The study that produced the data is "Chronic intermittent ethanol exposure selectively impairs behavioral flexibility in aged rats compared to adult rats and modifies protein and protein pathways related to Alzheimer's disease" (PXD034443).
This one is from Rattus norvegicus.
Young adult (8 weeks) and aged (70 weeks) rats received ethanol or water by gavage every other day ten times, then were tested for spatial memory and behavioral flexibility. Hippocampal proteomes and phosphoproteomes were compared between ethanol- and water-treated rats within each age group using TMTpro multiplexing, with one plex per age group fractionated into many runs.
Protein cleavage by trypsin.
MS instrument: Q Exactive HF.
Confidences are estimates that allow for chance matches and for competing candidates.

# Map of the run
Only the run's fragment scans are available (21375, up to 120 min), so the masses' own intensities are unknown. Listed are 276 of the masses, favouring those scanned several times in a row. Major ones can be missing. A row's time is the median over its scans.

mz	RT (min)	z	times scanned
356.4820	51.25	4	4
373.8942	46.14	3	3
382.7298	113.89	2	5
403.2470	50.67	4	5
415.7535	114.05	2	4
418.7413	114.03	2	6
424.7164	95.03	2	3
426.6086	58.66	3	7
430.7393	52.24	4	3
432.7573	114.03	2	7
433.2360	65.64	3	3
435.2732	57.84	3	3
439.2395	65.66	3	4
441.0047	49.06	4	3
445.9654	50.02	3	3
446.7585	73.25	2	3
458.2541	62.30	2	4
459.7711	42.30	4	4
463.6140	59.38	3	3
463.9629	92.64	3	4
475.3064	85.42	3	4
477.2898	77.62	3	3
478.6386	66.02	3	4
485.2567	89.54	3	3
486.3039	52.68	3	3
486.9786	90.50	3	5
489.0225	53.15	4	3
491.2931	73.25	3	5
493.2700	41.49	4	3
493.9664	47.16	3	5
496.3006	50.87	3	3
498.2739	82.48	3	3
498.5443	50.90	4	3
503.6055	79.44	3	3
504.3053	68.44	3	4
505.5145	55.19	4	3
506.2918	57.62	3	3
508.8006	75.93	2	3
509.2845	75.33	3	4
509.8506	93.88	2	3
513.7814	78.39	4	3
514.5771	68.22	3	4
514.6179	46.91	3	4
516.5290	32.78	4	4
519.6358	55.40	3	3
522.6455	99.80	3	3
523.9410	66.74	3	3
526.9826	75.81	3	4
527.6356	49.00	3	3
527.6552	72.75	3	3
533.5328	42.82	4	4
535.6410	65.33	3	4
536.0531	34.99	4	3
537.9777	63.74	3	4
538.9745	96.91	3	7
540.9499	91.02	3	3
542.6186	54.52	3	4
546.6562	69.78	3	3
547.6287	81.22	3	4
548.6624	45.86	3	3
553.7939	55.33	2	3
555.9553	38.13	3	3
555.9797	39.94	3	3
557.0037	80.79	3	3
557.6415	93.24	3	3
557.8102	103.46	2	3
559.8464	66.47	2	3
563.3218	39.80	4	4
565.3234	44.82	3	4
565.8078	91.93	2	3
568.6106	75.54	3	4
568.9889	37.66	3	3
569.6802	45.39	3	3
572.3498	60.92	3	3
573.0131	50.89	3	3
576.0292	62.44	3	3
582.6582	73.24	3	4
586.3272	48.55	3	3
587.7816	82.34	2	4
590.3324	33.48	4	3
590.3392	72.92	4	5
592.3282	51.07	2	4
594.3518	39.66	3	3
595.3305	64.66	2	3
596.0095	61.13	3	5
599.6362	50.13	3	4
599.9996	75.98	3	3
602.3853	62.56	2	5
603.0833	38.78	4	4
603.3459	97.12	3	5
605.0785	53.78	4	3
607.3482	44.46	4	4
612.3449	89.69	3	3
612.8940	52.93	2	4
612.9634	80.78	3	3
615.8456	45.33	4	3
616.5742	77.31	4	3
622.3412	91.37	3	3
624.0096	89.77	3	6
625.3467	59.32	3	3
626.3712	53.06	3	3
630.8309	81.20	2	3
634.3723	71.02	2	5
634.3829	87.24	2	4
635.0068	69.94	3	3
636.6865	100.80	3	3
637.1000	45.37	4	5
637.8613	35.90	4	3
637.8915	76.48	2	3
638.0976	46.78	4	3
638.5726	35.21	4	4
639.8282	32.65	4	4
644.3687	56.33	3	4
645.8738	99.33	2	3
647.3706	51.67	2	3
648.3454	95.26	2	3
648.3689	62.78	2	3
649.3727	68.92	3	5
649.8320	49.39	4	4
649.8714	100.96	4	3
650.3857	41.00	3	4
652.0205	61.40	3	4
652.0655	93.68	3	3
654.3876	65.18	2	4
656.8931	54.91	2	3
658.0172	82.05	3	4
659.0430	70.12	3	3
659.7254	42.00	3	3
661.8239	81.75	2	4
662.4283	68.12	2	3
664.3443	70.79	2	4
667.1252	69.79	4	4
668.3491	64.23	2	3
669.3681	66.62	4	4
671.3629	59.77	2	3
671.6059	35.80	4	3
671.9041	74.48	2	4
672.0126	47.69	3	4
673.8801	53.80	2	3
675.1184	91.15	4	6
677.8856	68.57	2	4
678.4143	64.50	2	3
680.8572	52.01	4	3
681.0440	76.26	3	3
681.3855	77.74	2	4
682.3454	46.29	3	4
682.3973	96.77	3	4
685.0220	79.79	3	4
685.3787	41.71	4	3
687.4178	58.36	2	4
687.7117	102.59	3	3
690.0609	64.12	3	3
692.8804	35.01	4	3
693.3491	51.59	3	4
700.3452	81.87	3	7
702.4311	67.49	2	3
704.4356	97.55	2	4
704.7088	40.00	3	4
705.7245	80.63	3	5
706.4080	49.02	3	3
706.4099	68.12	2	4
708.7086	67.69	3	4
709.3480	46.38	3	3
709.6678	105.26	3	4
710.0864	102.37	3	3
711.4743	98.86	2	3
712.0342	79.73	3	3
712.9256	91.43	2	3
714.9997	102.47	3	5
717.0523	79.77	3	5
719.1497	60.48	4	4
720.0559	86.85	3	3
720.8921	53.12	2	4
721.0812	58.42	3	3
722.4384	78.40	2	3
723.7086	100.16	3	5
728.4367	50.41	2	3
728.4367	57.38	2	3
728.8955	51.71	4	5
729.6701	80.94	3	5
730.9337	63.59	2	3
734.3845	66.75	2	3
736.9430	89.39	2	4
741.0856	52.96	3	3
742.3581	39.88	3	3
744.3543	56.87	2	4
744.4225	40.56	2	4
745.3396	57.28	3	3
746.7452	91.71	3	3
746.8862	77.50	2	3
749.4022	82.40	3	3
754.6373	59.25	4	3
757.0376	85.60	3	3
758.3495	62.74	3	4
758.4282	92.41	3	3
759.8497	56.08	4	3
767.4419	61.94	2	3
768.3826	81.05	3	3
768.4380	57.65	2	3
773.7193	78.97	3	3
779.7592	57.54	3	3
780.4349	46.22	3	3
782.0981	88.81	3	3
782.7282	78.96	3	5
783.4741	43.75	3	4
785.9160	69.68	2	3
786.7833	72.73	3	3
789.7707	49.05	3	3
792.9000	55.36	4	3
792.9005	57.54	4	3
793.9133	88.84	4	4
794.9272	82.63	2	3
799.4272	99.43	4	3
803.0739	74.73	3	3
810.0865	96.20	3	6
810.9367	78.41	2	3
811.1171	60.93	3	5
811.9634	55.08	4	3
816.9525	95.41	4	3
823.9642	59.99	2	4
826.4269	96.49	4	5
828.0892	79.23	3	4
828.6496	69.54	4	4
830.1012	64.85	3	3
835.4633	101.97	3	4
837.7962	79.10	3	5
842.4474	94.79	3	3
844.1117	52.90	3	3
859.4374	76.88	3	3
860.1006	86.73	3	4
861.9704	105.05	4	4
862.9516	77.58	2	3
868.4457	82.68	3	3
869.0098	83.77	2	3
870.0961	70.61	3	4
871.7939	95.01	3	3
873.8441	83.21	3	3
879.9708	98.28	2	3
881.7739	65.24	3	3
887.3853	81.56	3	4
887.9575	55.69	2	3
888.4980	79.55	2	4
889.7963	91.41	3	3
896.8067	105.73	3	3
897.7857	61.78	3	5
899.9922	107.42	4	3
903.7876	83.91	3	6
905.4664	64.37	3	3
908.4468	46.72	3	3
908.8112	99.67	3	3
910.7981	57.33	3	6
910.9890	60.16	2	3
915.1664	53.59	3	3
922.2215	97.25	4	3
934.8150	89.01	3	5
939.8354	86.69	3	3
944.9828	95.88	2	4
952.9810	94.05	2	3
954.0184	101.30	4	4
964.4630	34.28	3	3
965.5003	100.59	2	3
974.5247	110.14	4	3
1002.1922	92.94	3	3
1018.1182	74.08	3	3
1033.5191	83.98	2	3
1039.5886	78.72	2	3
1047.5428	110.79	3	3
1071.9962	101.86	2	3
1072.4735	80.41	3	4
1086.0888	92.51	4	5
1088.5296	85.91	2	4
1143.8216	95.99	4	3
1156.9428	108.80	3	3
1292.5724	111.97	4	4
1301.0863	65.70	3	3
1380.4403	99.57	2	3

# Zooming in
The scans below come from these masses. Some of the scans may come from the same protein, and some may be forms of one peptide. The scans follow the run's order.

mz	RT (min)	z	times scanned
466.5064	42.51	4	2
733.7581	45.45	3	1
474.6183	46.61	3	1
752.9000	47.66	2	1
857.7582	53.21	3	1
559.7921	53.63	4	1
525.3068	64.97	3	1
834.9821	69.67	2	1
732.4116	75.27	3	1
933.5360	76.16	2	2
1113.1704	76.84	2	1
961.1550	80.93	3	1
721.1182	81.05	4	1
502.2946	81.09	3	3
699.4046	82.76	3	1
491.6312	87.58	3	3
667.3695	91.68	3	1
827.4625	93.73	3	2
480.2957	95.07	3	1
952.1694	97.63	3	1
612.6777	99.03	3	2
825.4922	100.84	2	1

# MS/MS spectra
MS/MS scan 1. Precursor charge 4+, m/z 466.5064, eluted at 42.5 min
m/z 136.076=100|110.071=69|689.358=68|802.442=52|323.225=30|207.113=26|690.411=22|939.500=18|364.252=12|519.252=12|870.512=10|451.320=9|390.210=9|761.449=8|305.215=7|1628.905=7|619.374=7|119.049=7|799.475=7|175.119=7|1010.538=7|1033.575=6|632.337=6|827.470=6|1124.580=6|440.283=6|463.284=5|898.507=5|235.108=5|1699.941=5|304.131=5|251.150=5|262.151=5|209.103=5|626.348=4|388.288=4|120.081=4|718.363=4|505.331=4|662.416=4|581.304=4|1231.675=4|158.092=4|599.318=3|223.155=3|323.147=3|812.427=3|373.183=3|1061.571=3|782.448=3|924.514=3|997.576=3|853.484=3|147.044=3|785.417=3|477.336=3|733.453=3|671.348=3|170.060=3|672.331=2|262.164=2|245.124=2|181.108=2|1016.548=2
Identified fragments: imm. H at 110.07, imm. Y at 136.08, y1-NH3 at 158.09, y1 at 175.12, internal AH-CO at 181.11, internal AH at 209.10, internal HL-CO at 223.16, y2-NH3 at 245.12, internal HL at 251.15, y2 at 262.15, cleaved tag at 305.22, internal NAH at 323.15, y3-NH3 at 373.18, y3 at 390.21, a1 at 440.28, y4 at 519.25, b3 at 626.35, y5 at 632.34, y6-H2O at 671.35, y6-NH3 at 672.33, y6 at 689.36, y7-NH3 at 785.42, y7 at 802.44, b6 at 924.51, y8 at 939.50, y9 at 1010.54, a7 at 1033.58, b7 at 1061.57, y10 at 1124.58, b9 at 1231.68
Putative peptide: (tmtpro)-YASINAHLGIEQSR
Confidence: 99%
Source protein: Casein kinase I isoform alpha (Csnk1a1, P97633)

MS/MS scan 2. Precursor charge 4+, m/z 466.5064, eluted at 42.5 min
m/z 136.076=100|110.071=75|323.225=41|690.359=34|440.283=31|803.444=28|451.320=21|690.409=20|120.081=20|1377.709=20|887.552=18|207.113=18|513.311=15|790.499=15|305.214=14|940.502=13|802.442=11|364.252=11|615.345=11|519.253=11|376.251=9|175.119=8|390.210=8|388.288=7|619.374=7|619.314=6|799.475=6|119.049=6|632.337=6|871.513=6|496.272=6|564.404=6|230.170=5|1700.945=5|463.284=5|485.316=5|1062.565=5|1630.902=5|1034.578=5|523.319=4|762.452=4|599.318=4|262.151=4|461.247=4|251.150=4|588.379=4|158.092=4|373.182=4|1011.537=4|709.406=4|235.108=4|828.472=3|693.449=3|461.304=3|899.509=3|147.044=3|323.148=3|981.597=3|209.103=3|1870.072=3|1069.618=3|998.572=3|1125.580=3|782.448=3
The same precursor as scan 1 and at about the same time. Recurring here: scan 1's y1, y2, y3, y4, y5 and y7.
Identified fragments: imm. H at 110.07, imm. Y at 136.08, y1-NH3 at 158.09, y1 at 175.12, y2 at 262.15, cleaved tag at 305.21, internal NAH at 323.15, y3-NH3 at 373.18, y3 at 390.21, a1 at 440.28, y8-H2O++ at 461.25, y4 at 519.25, y5 at 632.34, y7 at 802.44
Putative peptide: (tmtpro)-YASINAHLGIEQSR
Confidence: 90%
Source protein: Casein kinase I isoform alpha (Csnk1a1, P97633)

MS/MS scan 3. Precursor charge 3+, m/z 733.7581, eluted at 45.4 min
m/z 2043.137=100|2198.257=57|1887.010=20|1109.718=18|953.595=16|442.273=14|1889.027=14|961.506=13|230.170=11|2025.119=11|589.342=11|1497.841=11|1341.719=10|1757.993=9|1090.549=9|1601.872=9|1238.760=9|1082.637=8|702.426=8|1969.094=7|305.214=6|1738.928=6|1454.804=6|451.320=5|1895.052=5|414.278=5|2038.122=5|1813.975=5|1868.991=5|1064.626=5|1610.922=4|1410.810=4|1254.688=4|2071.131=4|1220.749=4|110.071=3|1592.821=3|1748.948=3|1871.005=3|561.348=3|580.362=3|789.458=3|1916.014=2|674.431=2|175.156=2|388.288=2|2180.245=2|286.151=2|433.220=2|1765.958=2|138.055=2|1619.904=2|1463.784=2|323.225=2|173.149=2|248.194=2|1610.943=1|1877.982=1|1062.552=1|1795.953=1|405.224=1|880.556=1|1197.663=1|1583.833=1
Identified fragments: imm. H at 110.07, cleaved tag at 305.21, a1 at 414.28, b1 at 442.27, y1 at 451.32, a2 at 561.35, y2 at 580.36, b2 at 589.34, a3 at 674.43, b3 at 702.43, b4 at 789.46, b6 at 961.51, a7 at 1062.55, b7 at 1090.55, y4 at 1109.72, y5-H2O at 1220.75, y5 at 1238.76, y7 at 1410.81, y8 at 1497.84, y9 at 1610.92, b9 at 1619.90, b10 at 1748.95, y10 at 1757.99
Putative peptide: (tmtpro)-HFISGDEPK(tmtpro)EK(tmtpro)
Confidence: 99%
Source protein: 2',3'-cyclic-nucleotide 3'-phosphodiesterase (Cnp, P13233)

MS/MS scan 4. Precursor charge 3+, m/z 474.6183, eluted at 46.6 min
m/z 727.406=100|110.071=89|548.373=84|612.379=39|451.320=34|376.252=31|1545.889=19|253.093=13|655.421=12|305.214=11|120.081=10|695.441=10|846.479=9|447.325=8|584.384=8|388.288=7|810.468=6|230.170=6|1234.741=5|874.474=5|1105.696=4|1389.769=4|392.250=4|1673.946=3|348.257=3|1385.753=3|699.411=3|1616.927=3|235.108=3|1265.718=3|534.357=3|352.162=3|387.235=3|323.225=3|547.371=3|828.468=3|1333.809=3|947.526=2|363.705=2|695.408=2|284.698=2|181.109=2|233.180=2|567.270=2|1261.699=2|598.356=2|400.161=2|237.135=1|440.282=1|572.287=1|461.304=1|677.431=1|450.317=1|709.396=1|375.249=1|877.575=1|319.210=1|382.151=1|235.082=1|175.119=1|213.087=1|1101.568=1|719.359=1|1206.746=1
Identified fragments: imm. H at 110.07, imm. F at 120.08, internal VH at 237.14, internal HD at 253.09, cleaved tag at 305.21, a1 at 348.26, internal VHD at 352.16, b1 at 376.25, internal HDF at 400.16, a2 at 447.33, y1 at 451.32, y2 at 548.37, a3 at 584.38, b3 at 612.38, y3-H2O at 677.43, y3 at 695.44, a4 at 699.41, b4-H2O at 709.40, b4 at 727.41, y4 at 810.47, a5 at 846.48, b5 at 874.47, y5 at 947.53
Putative peptide: (tmtpro)-AVHDFPK(tmtpro)
Confidence: 99%
Source protein: STE20-related kinase adapter protein alpha (Strada, Q7TNZ6)

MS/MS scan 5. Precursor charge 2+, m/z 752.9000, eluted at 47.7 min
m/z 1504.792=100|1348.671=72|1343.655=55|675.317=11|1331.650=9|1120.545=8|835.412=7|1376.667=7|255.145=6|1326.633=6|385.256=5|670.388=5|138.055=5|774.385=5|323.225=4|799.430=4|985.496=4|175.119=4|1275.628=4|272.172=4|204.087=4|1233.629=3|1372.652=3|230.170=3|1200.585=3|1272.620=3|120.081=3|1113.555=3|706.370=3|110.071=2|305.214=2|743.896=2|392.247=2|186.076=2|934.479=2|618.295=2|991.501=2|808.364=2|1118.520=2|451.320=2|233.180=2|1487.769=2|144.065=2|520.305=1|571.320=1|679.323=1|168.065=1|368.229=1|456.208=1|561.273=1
Identified fragments: y1 at 175.12, y2-NH3 at 255.15, y2 at 272.17, cleaved tag at 305.21, y3-NH3 at 368.23, y3 at 385.26, b1 at 392.25, b2 at 520.31, y5 at 571.32, y6 at 670.39, b4 at 706.37, p-H2O++ at 743.90, y7 at 799.43, b5 at 835.41, b6 at 934.48, y9 at 985.50, b7 at 991.50, y10 at 1113.56, b8 at 1120.55, b9 at 1233.63, p at 1504.79
Putative peptide: (tmtpro)-SQGEEVGELPR
Confidence: 99%
Source protein: 2',3'-cyclic-nucleotide 3'-phosphodiesterase (Cnp, P13233)

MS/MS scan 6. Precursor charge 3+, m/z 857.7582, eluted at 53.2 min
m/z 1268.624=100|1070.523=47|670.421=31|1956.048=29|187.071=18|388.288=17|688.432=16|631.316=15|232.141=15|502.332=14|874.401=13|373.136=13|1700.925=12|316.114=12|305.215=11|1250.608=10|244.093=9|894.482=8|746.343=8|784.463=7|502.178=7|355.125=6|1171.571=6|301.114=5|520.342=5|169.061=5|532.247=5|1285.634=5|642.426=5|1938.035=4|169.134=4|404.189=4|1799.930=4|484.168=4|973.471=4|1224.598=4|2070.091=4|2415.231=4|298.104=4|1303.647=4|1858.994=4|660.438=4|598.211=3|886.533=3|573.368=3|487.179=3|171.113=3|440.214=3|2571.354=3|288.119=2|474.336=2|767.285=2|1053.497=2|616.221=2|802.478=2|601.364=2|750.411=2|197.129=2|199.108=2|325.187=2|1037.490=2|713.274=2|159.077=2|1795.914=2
Identified fragments: a2 at 159.08, b2-H2O at 169.06, internal PV-CO at 169.13, internal PT-CO at 171.11, b2 at 187.07, internal PV at 197.13, internal PT at 199.11, y2 at 232.14, internal EN at 244.09, a3 at 288.12, b3-H2O at 298.10, internal GEN at 301.11, cleaved tag at 305.22, b3 at 316.11, internal PVQ at 325.19, b4-H2O at 355.13, b4 at 373.14, y4 at 404.19, internal PVQD at 440.21, b5-H2O at 484.17, b5 at 502.18, internal SK(tmtpro)-H2O at 502.33, internal SK(tmtpro) at 520.34, y5 at 532.25, b6-H2O at 598.21, b6 at 616.22, y6 at 631.32, internal PASK(tmtpro) at 688.43, b7 at 713.27, y7 at 746.34, b8-NH3 at 767.29, y8 at 874.40, internal PASK(tmtpro)PT at 886.53, y14++ at 894.48, y9 at 973.47, y10-NH3 at 1053.50, y10 at 1070.52, y11 at 1171.57, y12-H2O at 1250.61, y12 at 1268.62, b10-H2O at 1285.63, b10 at 1303.65, y13 at 1700.93, y15 at 1858.99, y16-H2O at 1938.04, y16 at 1956.05, y17 at 2070.09
Putative peptide: (ac)-SGEGENPASK(tmtpro)PTPVQDVQGDGR
Confidence: 99%
Source protein: Platelet-activating factor acetylhydrolase IB subunit alpha1 (Pafah1b3, O35263)

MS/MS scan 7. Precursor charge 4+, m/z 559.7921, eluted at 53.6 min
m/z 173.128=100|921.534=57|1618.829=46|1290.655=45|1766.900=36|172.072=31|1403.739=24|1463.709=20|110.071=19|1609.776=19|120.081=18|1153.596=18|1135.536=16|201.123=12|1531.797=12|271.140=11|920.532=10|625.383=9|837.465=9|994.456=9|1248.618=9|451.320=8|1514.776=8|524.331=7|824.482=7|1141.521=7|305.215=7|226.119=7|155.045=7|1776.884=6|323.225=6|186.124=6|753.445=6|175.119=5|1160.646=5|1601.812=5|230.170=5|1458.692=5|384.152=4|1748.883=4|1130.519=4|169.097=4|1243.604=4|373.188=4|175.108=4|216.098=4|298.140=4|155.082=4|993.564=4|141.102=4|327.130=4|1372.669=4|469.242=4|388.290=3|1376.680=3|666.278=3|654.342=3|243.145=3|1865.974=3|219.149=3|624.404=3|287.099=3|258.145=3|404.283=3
Identified fragments: imm. H at 110.07, imm. F at 120.08, internal GN at 172.07, a2 at 173.13, b2 at 201.12, internal SQ at 216.10, b3 at 258.15, internal GNV at 271.14, cleaved tag at 305.22, y1 at 451.32, y3 at 625.38, y5 at 837.47, y6 at 993.56, y7 at 1153.60, y8 at 1290.66, y9 at 1403.74, y10-NH3 at 1514.78, y10 at 1531.80, y11-NH3 at 1601.81, y11 at 1618.83, y12-NH3 at 1748.88
Putative peptide: SLGNVFSQIHC(cam)RPDSSK(tmtpro)
Confidence: 99%
Source protein: Leucine-rich repeat-containing protein 7 (Lrrc7, P70587)

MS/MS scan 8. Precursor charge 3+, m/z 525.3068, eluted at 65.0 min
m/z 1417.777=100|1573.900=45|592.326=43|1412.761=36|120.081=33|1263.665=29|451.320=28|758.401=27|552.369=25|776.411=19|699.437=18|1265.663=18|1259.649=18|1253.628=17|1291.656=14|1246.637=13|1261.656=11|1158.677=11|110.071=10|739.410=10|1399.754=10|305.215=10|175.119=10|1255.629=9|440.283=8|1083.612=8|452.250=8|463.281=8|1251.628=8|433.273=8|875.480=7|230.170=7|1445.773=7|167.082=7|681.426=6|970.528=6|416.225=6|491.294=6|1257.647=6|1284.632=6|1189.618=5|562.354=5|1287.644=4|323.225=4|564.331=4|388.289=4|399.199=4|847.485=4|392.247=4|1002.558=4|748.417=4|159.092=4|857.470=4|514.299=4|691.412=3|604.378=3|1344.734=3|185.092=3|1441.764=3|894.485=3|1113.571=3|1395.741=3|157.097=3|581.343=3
Identified fragments: imm. F at 120.08, cleaved tag at 305.22, b1 at 392.25, y1 at 451.32, b2 at 463.28, y2 at 552.37, a3 at 564.33, b3 at 592.33, y3-H2O at 681.43, y3 at 699.44, a5 at 748.42, b5-H2O at 758.40, b5 at 776.41, a6 at 847.49, b6-H2O at 857.47, b6 at 875.48, p at 1573.90
Putative peptide: (tmtpro)-SAEPSVFTK(tmtpro)
Confidence: 99%
Source protein: Glutamate receptor 3 (Gria3, P19492)

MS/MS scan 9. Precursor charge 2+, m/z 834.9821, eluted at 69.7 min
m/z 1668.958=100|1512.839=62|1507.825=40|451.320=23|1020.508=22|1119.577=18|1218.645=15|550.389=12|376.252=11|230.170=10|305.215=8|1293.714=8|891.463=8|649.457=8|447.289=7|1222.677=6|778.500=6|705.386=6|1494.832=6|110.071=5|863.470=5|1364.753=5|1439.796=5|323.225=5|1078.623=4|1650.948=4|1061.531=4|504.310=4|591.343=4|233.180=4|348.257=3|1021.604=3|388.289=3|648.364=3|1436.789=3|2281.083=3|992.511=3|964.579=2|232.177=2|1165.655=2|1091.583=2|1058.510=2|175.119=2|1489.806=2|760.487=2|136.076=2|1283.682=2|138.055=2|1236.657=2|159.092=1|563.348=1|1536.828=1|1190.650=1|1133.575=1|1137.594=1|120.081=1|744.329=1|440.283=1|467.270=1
Identified fragments: imm. W at 159.09, cleaved tag at 305.22, a1 at 348.26, b1 at 376.25, b2 at 447.29, y1 at 451.32, b3 at 504.31, y2 at 550.39, a4 at 563.35, b4 at 591.34, b5 at 648.36, y3 at 649.46, b6 at 705.39, y4-H2O at 760.49, y4 at 778.50, a7 at 863.47, b7 at 891.46, y5 at 964.58, a8 at 992.51, b8 at 1020.51, y6 at 1021.60, y7 at 1078.62, a9 at 1091.58, b9 at 1119.58, y8 at 1165.66, a10 at 1190.65, b10 at 1218.65, y9 at 1222.68, y10 at 1293.71, p at 1668.96
Putative peptide: (tmtpro)-AAGSGGWEVVK(tmtpro)
Confidence: 99%
Source protein: Transmembrane protein 214 (Tmem214, A1L1L2)

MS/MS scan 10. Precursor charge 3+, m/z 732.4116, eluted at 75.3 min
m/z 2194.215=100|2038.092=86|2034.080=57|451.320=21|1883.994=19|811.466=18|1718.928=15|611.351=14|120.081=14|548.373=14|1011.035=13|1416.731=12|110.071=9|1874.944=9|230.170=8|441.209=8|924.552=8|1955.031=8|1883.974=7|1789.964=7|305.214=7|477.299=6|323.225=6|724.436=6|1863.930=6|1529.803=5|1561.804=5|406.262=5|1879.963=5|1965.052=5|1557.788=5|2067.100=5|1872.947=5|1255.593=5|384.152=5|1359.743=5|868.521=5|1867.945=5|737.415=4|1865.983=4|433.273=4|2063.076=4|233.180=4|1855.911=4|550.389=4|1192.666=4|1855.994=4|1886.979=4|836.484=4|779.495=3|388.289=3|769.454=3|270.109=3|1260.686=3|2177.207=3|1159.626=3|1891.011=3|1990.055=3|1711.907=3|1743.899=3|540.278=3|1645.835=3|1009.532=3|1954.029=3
Identified fragments: cleaved tag at 305.21, b1 at 406.26, y1 at 451.32, b2 at 477.30, y2 at 550.39, b4 at 737.42, y4 at 779.50, b5 at 836.48, y8 at 1159.63, y10 at 1359.74, b11 at 1416.73, b13 at 1645.84, y13 at 1718.93, y14 at 1789.96
Putative peptide: (tmtpro)-TAPYVVTGSVDQTVK(tmtpro) and a sodium ion in place of a proton (+21.982 Da), position not fixed by the fragments
Confidence: 90%
Source protein: Platelet-activating factor acetylhydrolase IB subunit alpha (Pafah1b1, P63004)

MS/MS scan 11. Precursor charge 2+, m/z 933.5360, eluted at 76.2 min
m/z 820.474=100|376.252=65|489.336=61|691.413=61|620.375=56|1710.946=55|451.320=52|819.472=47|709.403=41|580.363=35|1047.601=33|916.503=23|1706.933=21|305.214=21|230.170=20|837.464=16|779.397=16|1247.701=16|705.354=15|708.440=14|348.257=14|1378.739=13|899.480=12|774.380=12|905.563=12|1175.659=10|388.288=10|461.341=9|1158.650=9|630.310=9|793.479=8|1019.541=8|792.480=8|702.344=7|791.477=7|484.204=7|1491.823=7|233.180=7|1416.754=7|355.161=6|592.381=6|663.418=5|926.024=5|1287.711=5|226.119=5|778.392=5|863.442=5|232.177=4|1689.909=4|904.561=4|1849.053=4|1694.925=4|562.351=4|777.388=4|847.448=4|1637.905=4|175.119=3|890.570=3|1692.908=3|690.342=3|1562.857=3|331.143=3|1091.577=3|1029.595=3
Identified fragments: internal PQ at 226.12, cleaved tag at 305.21, internal MAQ at 331.14, a1 at 348.26, internal PQE at 355.16, b1 at 376.25, y1 at 451.32, a2 at 461.34, internal PQEE at 484.20, b2 at 489.34, y2-H2O at 562.35, y2 at 580.36, a3 at 592.38, b3 at 620.38, a4 at 663.42, b4 at 691.41, y3 at 709.40, a5 at 791.48, b5 at 819.47, y4 at 837.46, y5-H2O at 916.50, y6 at 1047.60, y7 at 1175.66
Putative peptide: (tmtpro)-AIMAQLPQEEK(tmtpro)
Confidence: 99%
Source protein: Catenin alpha-2 (Ctnna2, A0ABK0LFY4)

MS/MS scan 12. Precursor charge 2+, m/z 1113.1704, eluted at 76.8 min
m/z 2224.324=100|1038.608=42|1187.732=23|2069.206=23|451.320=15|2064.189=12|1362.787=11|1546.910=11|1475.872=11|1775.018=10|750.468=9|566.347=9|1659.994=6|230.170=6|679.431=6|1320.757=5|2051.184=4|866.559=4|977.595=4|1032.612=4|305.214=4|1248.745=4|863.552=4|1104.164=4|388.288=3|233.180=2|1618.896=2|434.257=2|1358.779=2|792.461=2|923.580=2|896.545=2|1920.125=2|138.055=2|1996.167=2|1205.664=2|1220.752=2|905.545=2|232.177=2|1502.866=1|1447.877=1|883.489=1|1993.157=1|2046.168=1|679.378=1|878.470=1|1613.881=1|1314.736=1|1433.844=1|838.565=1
Identified fragments: cleaved tag at 305.21, b1 at 434.26, y1 at 451.32, y2 at 566.35, y3 at 679.43, y4 at 750.47, a2 at 838.57, y5 at 863.55, b2 at 866.56, y11++ at 896.55, b3 at 923.58, y6 at 977.60, b4 at 1038.61, p-H2O++ at 1104.16, y8 at 1187.73, a6 at 1220.75, b6 at 1248.75, b7 at 1362.79, a8 at 1447.88, b8 at 1475.87, b9 at 1546.91, b10 at 1659.99, b11 at 1775.02
Putative peptide: (tmtpro)-EK(tmtpro)GDPLNIAIDK(tmtpro)
Confidence: 99%
Source protein: Catenin alpha-2 (Ctnna2, A0ABK0LFY4)

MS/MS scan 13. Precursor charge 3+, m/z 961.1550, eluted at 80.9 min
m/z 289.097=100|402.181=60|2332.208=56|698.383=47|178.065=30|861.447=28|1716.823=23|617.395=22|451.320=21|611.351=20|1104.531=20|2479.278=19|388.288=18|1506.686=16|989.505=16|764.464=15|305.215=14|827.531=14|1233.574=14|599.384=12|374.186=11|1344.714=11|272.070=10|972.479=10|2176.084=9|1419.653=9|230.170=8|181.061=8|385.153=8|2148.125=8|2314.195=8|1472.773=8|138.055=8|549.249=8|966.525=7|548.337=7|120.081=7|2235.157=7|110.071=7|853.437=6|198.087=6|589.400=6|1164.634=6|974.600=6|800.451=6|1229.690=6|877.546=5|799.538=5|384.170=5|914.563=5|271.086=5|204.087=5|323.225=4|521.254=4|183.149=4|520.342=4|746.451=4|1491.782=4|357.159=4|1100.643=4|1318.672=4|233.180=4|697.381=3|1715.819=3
Identified fragments: imm. F at 120.08, b2-H2O at 271.09, b2-NH3 at 272.07, b2 at 289.10, cleaved tag at 305.22, a3 at 374.19, b3-H2O at 384.17, b3-NH3 at 385.15, b3 at 402.18, y1 at 451.32, internal SK(tmtpro) at 520.34, a4 at 521.25, b4 at 549.25, internal PSK(tmtpro)-H2O at 599.38, y2 at 611.35, internal PSK(tmtpro) at 617.40, y3 at 698.38, internal FPSK(tmtpro) at 764.46, internal PSK(tmtpro)PI at 827.53, y4 at 861.45, internal PSK(tmtpro)PIS at 914.56, y5-NH3 at 972.48, y5 at 989.51, y6 at 1104.53, y7 at 1233.57, y8 at 1419.65, y9 at 1506.69, y11 at 1716.82
Putative peptide: C(cam)QIFPSK(tmtpro)PISWEDQYSC(cam)K(tmtpro)
Confidence: 99%
Source protein: Protein cereblon (Crbn, Q56AP7)

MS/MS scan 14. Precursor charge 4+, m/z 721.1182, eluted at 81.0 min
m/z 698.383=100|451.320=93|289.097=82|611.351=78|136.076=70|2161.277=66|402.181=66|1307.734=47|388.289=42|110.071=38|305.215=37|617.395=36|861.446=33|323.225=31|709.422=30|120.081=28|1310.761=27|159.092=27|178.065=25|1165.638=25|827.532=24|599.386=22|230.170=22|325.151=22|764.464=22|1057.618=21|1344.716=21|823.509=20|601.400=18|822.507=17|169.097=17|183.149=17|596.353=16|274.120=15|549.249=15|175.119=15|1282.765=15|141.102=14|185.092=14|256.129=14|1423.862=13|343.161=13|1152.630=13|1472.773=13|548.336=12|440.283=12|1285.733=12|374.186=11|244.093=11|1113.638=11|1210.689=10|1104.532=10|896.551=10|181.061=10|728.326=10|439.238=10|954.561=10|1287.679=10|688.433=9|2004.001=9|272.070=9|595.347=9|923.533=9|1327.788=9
Same neutral mass as scan 13, at another charge and at about the same time. The peaks in common include scan 13's b2, b3, b4, y1, y2, y3, y4 and y6.
Identified fragments: imm. F at 120.08, imm. Y at 136.08, imm. W at 159.09, internal PS at 185.09, internal DQ at 244.09, b2-NH3 at 272.07, internal SW at 274.12, b2 at 289.10, cleaved tag at 305.22, a3 at 374.19, b3 at 402.18, y1 at 451.32, b4 at 549.25, internal PSK(tmtpro)-H2O at 599.39, y2 at 611.35, internal PSK(tmtpro) at 617.40, y3 at 698.38, internal PISWED at 728.33, internal FPSK(tmtpro) at 764.46, internal PSK(tmtpro)PI at 827.53, y4 at 861.45, y6 at 1104.53, b7 at 1165.64, b14-NH3 at 2004.00
Putative peptide: C(cam)QIFPSK(tmtpro)PISWEDQYSC(cam)K(tmtpro)
Confidence: 99%
Source protein: Protein cereblon (Crbn, Q56AP7)

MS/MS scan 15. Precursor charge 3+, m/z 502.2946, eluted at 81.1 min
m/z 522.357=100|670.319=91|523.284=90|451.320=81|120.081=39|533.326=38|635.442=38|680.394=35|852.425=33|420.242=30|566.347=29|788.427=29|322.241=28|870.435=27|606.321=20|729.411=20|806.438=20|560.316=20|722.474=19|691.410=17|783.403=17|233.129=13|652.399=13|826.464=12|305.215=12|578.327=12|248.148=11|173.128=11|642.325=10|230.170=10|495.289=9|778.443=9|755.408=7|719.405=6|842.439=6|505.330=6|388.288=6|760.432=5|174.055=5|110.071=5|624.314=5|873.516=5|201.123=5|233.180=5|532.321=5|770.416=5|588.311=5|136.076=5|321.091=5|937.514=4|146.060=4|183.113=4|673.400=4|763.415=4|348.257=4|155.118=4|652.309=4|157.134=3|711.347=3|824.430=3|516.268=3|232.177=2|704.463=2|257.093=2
Identified fragments: internal LS-CO at 173.13, internal LS-H2O at 183.11, internal LS at 201.12, cleaved tag at 305.22, y1 at 451.32, a1 at 495.29, y2-NH3 at 505.33, y2 at 522.36, b1 at 523.28, b2-CH4SO at 606.32, y3 at 635.44, a2 at 642.33, b2-H2O at 652.31, b2 at 670.32, y4-H2O at 704.46, b3-CH4SO at 719.41, y4 at 722.47, a3 at 755.41, b3 at 783.40, b4-CH4SO at 806.44, a4 at 842.44, b4-H2O at 852.43, b4 at 870.44
Putative peptide: (tmtpro)-W(diox)M(ox)LSLAK(tmtpro)
Confidence: 90%
Source protein: 2',3'-cyclic-nucleotide 3'-phosphodiesterase (Cnp, P13233)

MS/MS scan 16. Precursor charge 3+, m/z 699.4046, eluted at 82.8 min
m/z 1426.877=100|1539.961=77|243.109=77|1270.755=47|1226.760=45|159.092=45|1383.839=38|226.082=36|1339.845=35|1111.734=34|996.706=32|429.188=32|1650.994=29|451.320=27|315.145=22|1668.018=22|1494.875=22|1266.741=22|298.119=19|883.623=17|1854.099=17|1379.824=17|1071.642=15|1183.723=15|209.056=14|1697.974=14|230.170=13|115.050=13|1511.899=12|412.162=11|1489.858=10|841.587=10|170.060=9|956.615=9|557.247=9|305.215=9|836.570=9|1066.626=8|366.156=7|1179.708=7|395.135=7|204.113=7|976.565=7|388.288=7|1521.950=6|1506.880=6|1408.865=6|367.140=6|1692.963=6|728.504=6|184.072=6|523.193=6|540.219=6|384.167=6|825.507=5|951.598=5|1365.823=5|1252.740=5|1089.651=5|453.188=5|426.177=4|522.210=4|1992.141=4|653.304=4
Identified fragments: imm. W at 159.09, b2-NH3 at 226.08, b2 at 243.11, cleaved tag at 305.22, internal QW at 315.15, b3-NH3 at 412.16, b3 at 429.19, y1 at 451.32, b4-NH3 at 540.22, b4 at 557.25, b5-NH3 at 653.30, y9-H2O++ at 825.51, y2 at 883.62, y3 at 996.71, y4 at 1111.73, y5 at 1226.76, y6 at 1339.85, y7-H2O at 1408.87, y7 at 1426.88, y8-H2O at 1521.95, y8 at 1539.96, y9-NH3 at 1650.99, y9 at 1668.02, y10 at 1854.10
Putative peptide: NQWQLSLDDLK(tmtpro)K(tmtpro)
Confidence: 99%
Source protein: 2',3'-cyclic-nucleotide 3'-phosphodiesterase (Cnp, P13233)

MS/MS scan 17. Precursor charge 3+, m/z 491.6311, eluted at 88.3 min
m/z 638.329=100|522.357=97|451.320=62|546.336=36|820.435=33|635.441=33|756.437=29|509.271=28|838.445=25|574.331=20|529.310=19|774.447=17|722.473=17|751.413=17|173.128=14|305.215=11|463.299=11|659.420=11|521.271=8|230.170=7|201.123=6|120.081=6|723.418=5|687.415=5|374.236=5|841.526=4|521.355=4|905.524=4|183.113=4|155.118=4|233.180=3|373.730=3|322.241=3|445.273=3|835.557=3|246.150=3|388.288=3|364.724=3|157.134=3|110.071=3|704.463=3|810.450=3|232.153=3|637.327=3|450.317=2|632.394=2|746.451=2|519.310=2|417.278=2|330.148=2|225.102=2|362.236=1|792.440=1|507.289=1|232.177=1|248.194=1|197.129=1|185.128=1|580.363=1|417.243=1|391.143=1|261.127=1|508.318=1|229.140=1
Compared with scan 15, the neutral mass is about 31.99 Da lighter. Recurring here: that scan's y1, y2, y3 and y4. Moved by the same mass: that scan's b2 to 638.33, b3 to 751.41, b4 to 838.45.
Identified fragments: internal LA-CO at 157.13, internal LS-CO at 173.13, internal LS-H2O at 183.11, internal LA at 185.13, internal LS at 201.12, internal M(ox)L at 261.13, cleaved tag at 305.22, y1 at 451.32, a1 at 463.30, y2 at 522.36, b2-CH4SO at 574.33, y3 at 635.44, b2 at 638.33, b3-CH4SO at 687.42, y4-H2O at 704.46, y4 at 722.47, a3 at 723.42, b3 at 751.41, b4-CH4SO at 774.45, a4 at 810.45, b4-H2O at 820.44, y5 at 835.56, b4 at 838.45
Putative peptide: (tmtpro)-WM(ox)LSLAK(tmtpro)
Confidence: 95%
Source protein: 2',3'-cyclic-nucleotide 3'-phosphodiesterase (Cnp, P13233)

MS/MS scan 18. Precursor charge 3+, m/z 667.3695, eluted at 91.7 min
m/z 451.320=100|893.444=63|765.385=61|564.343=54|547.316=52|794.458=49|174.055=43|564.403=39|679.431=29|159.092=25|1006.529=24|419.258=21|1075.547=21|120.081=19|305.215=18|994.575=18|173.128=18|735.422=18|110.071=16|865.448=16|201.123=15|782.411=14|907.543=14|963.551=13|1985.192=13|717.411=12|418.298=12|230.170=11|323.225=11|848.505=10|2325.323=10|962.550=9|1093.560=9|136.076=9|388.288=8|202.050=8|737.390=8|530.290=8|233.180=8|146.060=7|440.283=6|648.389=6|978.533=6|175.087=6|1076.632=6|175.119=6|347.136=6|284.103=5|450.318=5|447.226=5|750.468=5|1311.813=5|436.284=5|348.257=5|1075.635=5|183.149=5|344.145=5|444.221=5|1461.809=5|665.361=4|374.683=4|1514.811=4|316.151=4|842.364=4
Identified fragments: imm. W at 159.09, internal LS-CO at 173.13, internal LS at 201.12, cleaved tag at 305.22, internal SLD at 316.15, internal LDD at 344.15, internal QW(diox) at 347.14, b1 at 419.26, y1 at 451.32, b2-NH3 at 530.29, b2 at 547.32, y2 at 564.40, y3 at 679.43, a3 at 737.39, b3 at 765.39, y4 at 794.46, a4 at 865.45, b4 at 893.44, y5 at 907.54, a5 at 978.53, y6 at 994.58, b5 at 1006.53, b6-H2O at 1075.55, b6 at 1093.56
Putative peptide: (tmtpro)-NQW(diox)QLSLDDLK(tmtpro)
Confidence: 90%
Source protein: 2',3'-cyclic-nucleotide 3'-phosphodiesterase (Cnp, P13233)

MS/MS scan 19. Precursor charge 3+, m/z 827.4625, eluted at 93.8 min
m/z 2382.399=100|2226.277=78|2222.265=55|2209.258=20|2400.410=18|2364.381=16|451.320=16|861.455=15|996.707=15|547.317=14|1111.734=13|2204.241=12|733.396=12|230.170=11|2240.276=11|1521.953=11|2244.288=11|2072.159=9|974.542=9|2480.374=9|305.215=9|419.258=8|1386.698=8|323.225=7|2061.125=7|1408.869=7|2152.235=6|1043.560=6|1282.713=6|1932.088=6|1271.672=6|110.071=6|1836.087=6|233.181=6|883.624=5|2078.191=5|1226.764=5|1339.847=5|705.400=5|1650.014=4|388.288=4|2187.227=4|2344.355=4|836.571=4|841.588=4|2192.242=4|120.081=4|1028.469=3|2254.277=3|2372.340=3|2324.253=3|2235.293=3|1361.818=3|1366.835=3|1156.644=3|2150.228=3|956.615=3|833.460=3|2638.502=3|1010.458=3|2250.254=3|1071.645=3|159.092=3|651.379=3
Against scan 16, the neutral mass is about 384.17 Da heavier. Shared peaks include scan 16's y1, y2, y3, y4, y5 and y6.
Identified fragments: imm. W at 159.09, cleaved tag at 305.22, b1 at 419.26, y1 at 451.32, b2 at 547.32, a3 at 705.40, b3 at 733.40, a4 at 833.46, b4 at 861.46, y2 at 883.62, b5 at 974.54, y3 at 996.71, b6-H3PO4 at 1043.56, y4 at 1111.73, b7-H3PO4 at 1156.64, y5 at 1226.76, b8-H3PO4 at 1271.67, y6 at 1339.85, b9-H3PO4 at 1386.70, y7-H3PO4 at 1408.87, y8-H3PO4 at 1521.95, y9-H3PO4 at 1650.01, y10-H3PO4 at 1836.09, b11-H3PO4 at 1932.09, p at 2480.37
Putative peptide: (tmtpro)-NQWQLS(ph)LDDLK(tmtpro)K(tmtpro)
Confidence: 99%
Source protein: 2',3'-cyclic-nucleotide 3'-phosphodiesterase (Cnp, P13233)

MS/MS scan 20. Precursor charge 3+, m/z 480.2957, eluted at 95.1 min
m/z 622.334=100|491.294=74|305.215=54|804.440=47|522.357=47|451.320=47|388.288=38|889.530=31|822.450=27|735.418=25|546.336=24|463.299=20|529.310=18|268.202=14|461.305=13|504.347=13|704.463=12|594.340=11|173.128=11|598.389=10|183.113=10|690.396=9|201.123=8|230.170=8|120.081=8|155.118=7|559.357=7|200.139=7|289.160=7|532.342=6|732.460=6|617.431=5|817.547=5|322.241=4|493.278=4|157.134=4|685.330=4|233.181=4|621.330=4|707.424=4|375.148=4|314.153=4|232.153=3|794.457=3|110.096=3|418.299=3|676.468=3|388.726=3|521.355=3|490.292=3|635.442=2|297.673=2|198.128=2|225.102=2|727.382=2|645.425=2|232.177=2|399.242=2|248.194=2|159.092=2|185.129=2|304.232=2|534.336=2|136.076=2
Relative to scan 17, the neutral mass is about 34.01 Da lighter. Recurring here: scan 17's y1, y2 and y3. Shifted by that mass: that scan's b4 to 804.44.
Identified fragments: internal LS(-h2o)-CO at 155.12, internal LA-CO at 157.13, imm. W at 159.09, internal LS(-h2o) at 183.11, internal LA at 185.13, cleaved tag at 305.22, internal MLS(-h2o) at 314.15, y1 at 451.32, a1 at 463.30, b1 at 491.29, y2-H2O at 504.35, y2 at 522.36, a2 at 594.34, y3-H2O at 617.43, b2 at 622.33, y3 at 635.44, y4 at 704.46, a3 at 707.42, b3 at 735.42, b4 at 804.44, y5 at 817.55
Putative peptide: (tmtpro)-WMLS(-h2o)LAK(tmtpro)
Confidence: 75%
Source protein: 2',3'-cyclic-nucleotide 3'-phosphodiesterase (Cnp, P13233), if the peptide is right

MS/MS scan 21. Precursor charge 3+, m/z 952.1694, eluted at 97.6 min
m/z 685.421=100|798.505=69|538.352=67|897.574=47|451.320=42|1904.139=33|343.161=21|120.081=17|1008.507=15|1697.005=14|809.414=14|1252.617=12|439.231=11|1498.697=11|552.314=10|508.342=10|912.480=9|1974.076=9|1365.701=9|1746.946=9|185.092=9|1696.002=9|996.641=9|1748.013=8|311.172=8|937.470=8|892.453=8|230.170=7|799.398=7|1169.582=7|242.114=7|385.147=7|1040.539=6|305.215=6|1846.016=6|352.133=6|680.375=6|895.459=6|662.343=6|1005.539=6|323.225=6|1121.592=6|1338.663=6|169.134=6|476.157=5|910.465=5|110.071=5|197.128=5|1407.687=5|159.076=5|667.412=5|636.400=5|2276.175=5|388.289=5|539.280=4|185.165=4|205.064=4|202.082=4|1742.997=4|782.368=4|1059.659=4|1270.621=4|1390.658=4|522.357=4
Identified fragments: imm. F at 120.08, b2 at 159.08, internal PV-CO at 169.13, internal PV at 197.13, internal SN at 202.08, b3-H2O at 242.11, cleaved tag at 305.22, internal PVN at 311.17, b4-H2O at 343.16, internal PVNQ at 439.23, y1 at 451.32, internal SNNC(cam) at 476.16, y2 at 538.35, b6-H2O at 539.28, internal PVNQI at 552.31, y3-H2O at 667.41, internal PVNQIQ at 680.38, y3 at 685.42, b8-NH3 at 782.37, y4 at 798.51, b8 at 799.40, b9-NH3 at 895.46, y5 at 897.57, b9 at 912.48, y6 at 996.64, b10 at 1040.54, b11 at 1169.58, b12-H2O at 1252.62, b12 at 1270.62, b13-H2O at 1365.70
Putative peptide: SATTPVNQIQETISNNC(cam)VVIFSK(tmtpro)
Confidence: 99%
Source protein: Glutaredoxin-2, mitochondrial (Glrx2, Q6AXW1)

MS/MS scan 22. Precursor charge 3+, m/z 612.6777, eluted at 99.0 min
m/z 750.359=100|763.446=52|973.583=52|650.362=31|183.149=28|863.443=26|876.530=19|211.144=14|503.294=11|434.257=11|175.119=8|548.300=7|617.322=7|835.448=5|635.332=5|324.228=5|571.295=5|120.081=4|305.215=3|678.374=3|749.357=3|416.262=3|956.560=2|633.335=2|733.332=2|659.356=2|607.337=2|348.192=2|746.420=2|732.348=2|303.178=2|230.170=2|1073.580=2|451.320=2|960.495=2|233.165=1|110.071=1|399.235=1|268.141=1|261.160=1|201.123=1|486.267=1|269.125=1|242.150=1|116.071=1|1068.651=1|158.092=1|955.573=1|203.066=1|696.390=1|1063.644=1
Identified fragments: imm. F at 120.08, y1-NH3 at 158.09, y1 at 175.12, internal IP-CO at 183.15, internal SL at 201.12, internal SD at 203.07, internal IP at 211.14, internal LF-CO at 233.17, internal LQ at 242.15, internal LF at 261.16, y2 at 303.18, cleaved tag at 305.22, internal IPI at 324.23, internal LFS at 348.19, y3-NH3 at 399.24, y3 at 416.26, b1 at 434.26, y4-NH3 at 486.27, y4 at 503.29, b2 at 548.30, a3 at 607.34, b3-H2O at 617.32, y5-NH3 at 633.34, b3 at 635.33, y5 at 650.36, b4-H2O at 732.35, b4-NH3 at 733.33, y6-NH3 at 746.42, b4 at 750.36, y6 at 763.45, a5 at 835.45, b5 at 863.44, y7 at 876.53, y8-H2O at 955.57, y8-NH3 at 956.56, b6 at 960.50, y8 at 973.58, y9-H2O at 1068.65, b7 at 1073.58
Putative peptide: (tmtpro)-ENSDIPILFSLQR
Confidence: 99%
Source protein: Lysophospholipase D GDPD1 (Gdpd1, Q0VGK4)

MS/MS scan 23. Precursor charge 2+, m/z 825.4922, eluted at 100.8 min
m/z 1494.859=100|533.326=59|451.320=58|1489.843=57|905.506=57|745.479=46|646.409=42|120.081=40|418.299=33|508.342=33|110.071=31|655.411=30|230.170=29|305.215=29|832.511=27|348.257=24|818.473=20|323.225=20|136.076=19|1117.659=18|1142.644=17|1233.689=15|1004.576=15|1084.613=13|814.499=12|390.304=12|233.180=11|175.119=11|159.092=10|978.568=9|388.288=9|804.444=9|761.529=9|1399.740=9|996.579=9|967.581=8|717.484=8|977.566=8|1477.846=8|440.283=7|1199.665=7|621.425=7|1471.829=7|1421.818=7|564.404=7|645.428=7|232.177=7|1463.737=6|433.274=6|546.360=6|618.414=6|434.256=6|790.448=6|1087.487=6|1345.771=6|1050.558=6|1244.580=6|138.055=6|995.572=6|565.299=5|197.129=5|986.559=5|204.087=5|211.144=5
Identified fragments: imm. F at 120.08, imm. Y at 136.08, cleaved tag at 305.22, a1 at 390.30, b1 at 418.30, y1 at 451.32, y2 at 508.34, b2 at 533.33, a3 at 618.41, b3 at 646.41, y3 at 655.41, a4 at 717.48, b4 at 745.48, b5-H2O at 814.50, y4 at 818.47, b5 at 832.51, y5 at 905.51, a6 at 967.58, b6-H2O at 977.57, b6-H2O 13C at 978.57, y6-H2O at 986.56, b6 at 995.57, y6 at 1004.58, y7 at 1117.66, b7 at 1142.64, b8 at 1199.67
Putative peptide: (tmtpro)-LDLVSYFGK(tmtpro)
Confidence: 99%
Source protein: 2',3'-cyclic-nucleotide 3'-phosphodiesterase (Cnp, P13233)

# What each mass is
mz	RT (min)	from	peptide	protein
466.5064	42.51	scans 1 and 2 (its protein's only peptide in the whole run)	(tmtpro)-YASINAHLGIEQSR	Csnk1a1 (rests on one peptide)
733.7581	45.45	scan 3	(tmtpro)-HFISGDEPK(tmtpro)EK(tmtpro)	Cnp
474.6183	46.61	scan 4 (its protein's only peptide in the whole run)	(tmtpro)-AVHDFPK(tmtpro)	Strada (rests on one peptide)
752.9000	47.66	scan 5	(tmtpro)-SQGEEVGELPR	Cnp
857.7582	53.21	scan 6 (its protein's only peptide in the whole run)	(ac)-SGEGENPASK(tmtpro)PTPVQDVQGDGR	Pafah1b3 (rests on one peptide)
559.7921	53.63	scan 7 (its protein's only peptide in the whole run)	SLGNVFSQIHC(cam)RPDSSK(tmtpro)	Lrrc7 (rests on one peptide)
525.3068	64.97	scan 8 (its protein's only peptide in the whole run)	(tmtpro)-SAEPSVFTK(tmtpro)	Gria3 (rests on one peptide)
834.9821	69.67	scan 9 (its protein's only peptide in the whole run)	(tmtpro)-AAGSGGWEVVK(tmtpro)	Tmem214 (rests on one peptide)
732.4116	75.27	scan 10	(tmtpro)-TAPYVVTGSVDQTVK(tmtpro) with a sodium ion in place of a proton (+21.982 Da) (unlocalised)	Pafah1b1
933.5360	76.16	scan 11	(tmtpro)-AIMAQLPQEEK(tmtpro)	Ctnna2
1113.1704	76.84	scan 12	(tmtpro)-EK(tmtpro)GDPLNIAIDK(tmtpro)	Ctnna2
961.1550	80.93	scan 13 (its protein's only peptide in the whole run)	C(cam)QIFPSK(tmtpro)PISWEDQYSC(cam)K(tmtpro)	Crbn (rests on one peptide)
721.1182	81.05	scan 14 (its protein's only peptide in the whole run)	C(cam)QIFPSK(tmtpro)PISWEDQYSC(cam)K(tmtpro)	Crbn (rests on one peptide)
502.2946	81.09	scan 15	(tmtpro)-W(diox)M(ox)LSLAK(tmtpro)	Cnp
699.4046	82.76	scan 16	NQWQLSLDDLK(tmtpro)K(tmtpro)	Cnp
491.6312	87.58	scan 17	(tmtpro)-WM(ox)LSLAK(tmtpro)	Cnp
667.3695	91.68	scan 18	(tmtpro)-NQW(diox)QLSLDDLK(tmtpro)	Cnp
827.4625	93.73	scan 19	(tmtpro)-NQWQLS(ph)LDDLK(tmtpro)K(tmtpro)	Cnp
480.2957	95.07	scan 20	(tmtpro)-WMLS(-h2o)LAK(tmtpro) (uncertain)	Cnp, if the peptide is right
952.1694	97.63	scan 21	SATTPVNQIQETISNNC(cam)VVIFSK(tmtpro)	Glrx2
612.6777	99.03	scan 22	(tmtpro)-ENSDIPILFSLQR	Gdpd1
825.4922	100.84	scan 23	(tmtpro)-LDLVSYFGK(tmtpro)	Cnp

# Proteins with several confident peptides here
- Scans 3, 5, 15, 16, 17, 18, 19 and 23: 6 peptides of 2',3'-cyclic-nucleotide 3'-phosphodiesterase (Cnp, P13233). These scans cover residues 164-175, 224-243, 358-368 and 379-385 of its 420 residues. Scan 20 may belong here too.
- Scans 11 and 12: 2 peptides of Catenin alpha-2 (Ctnna2, A0ABK0LFY4). These scans cover residues 370-381 and 683-693 of its 966 residues.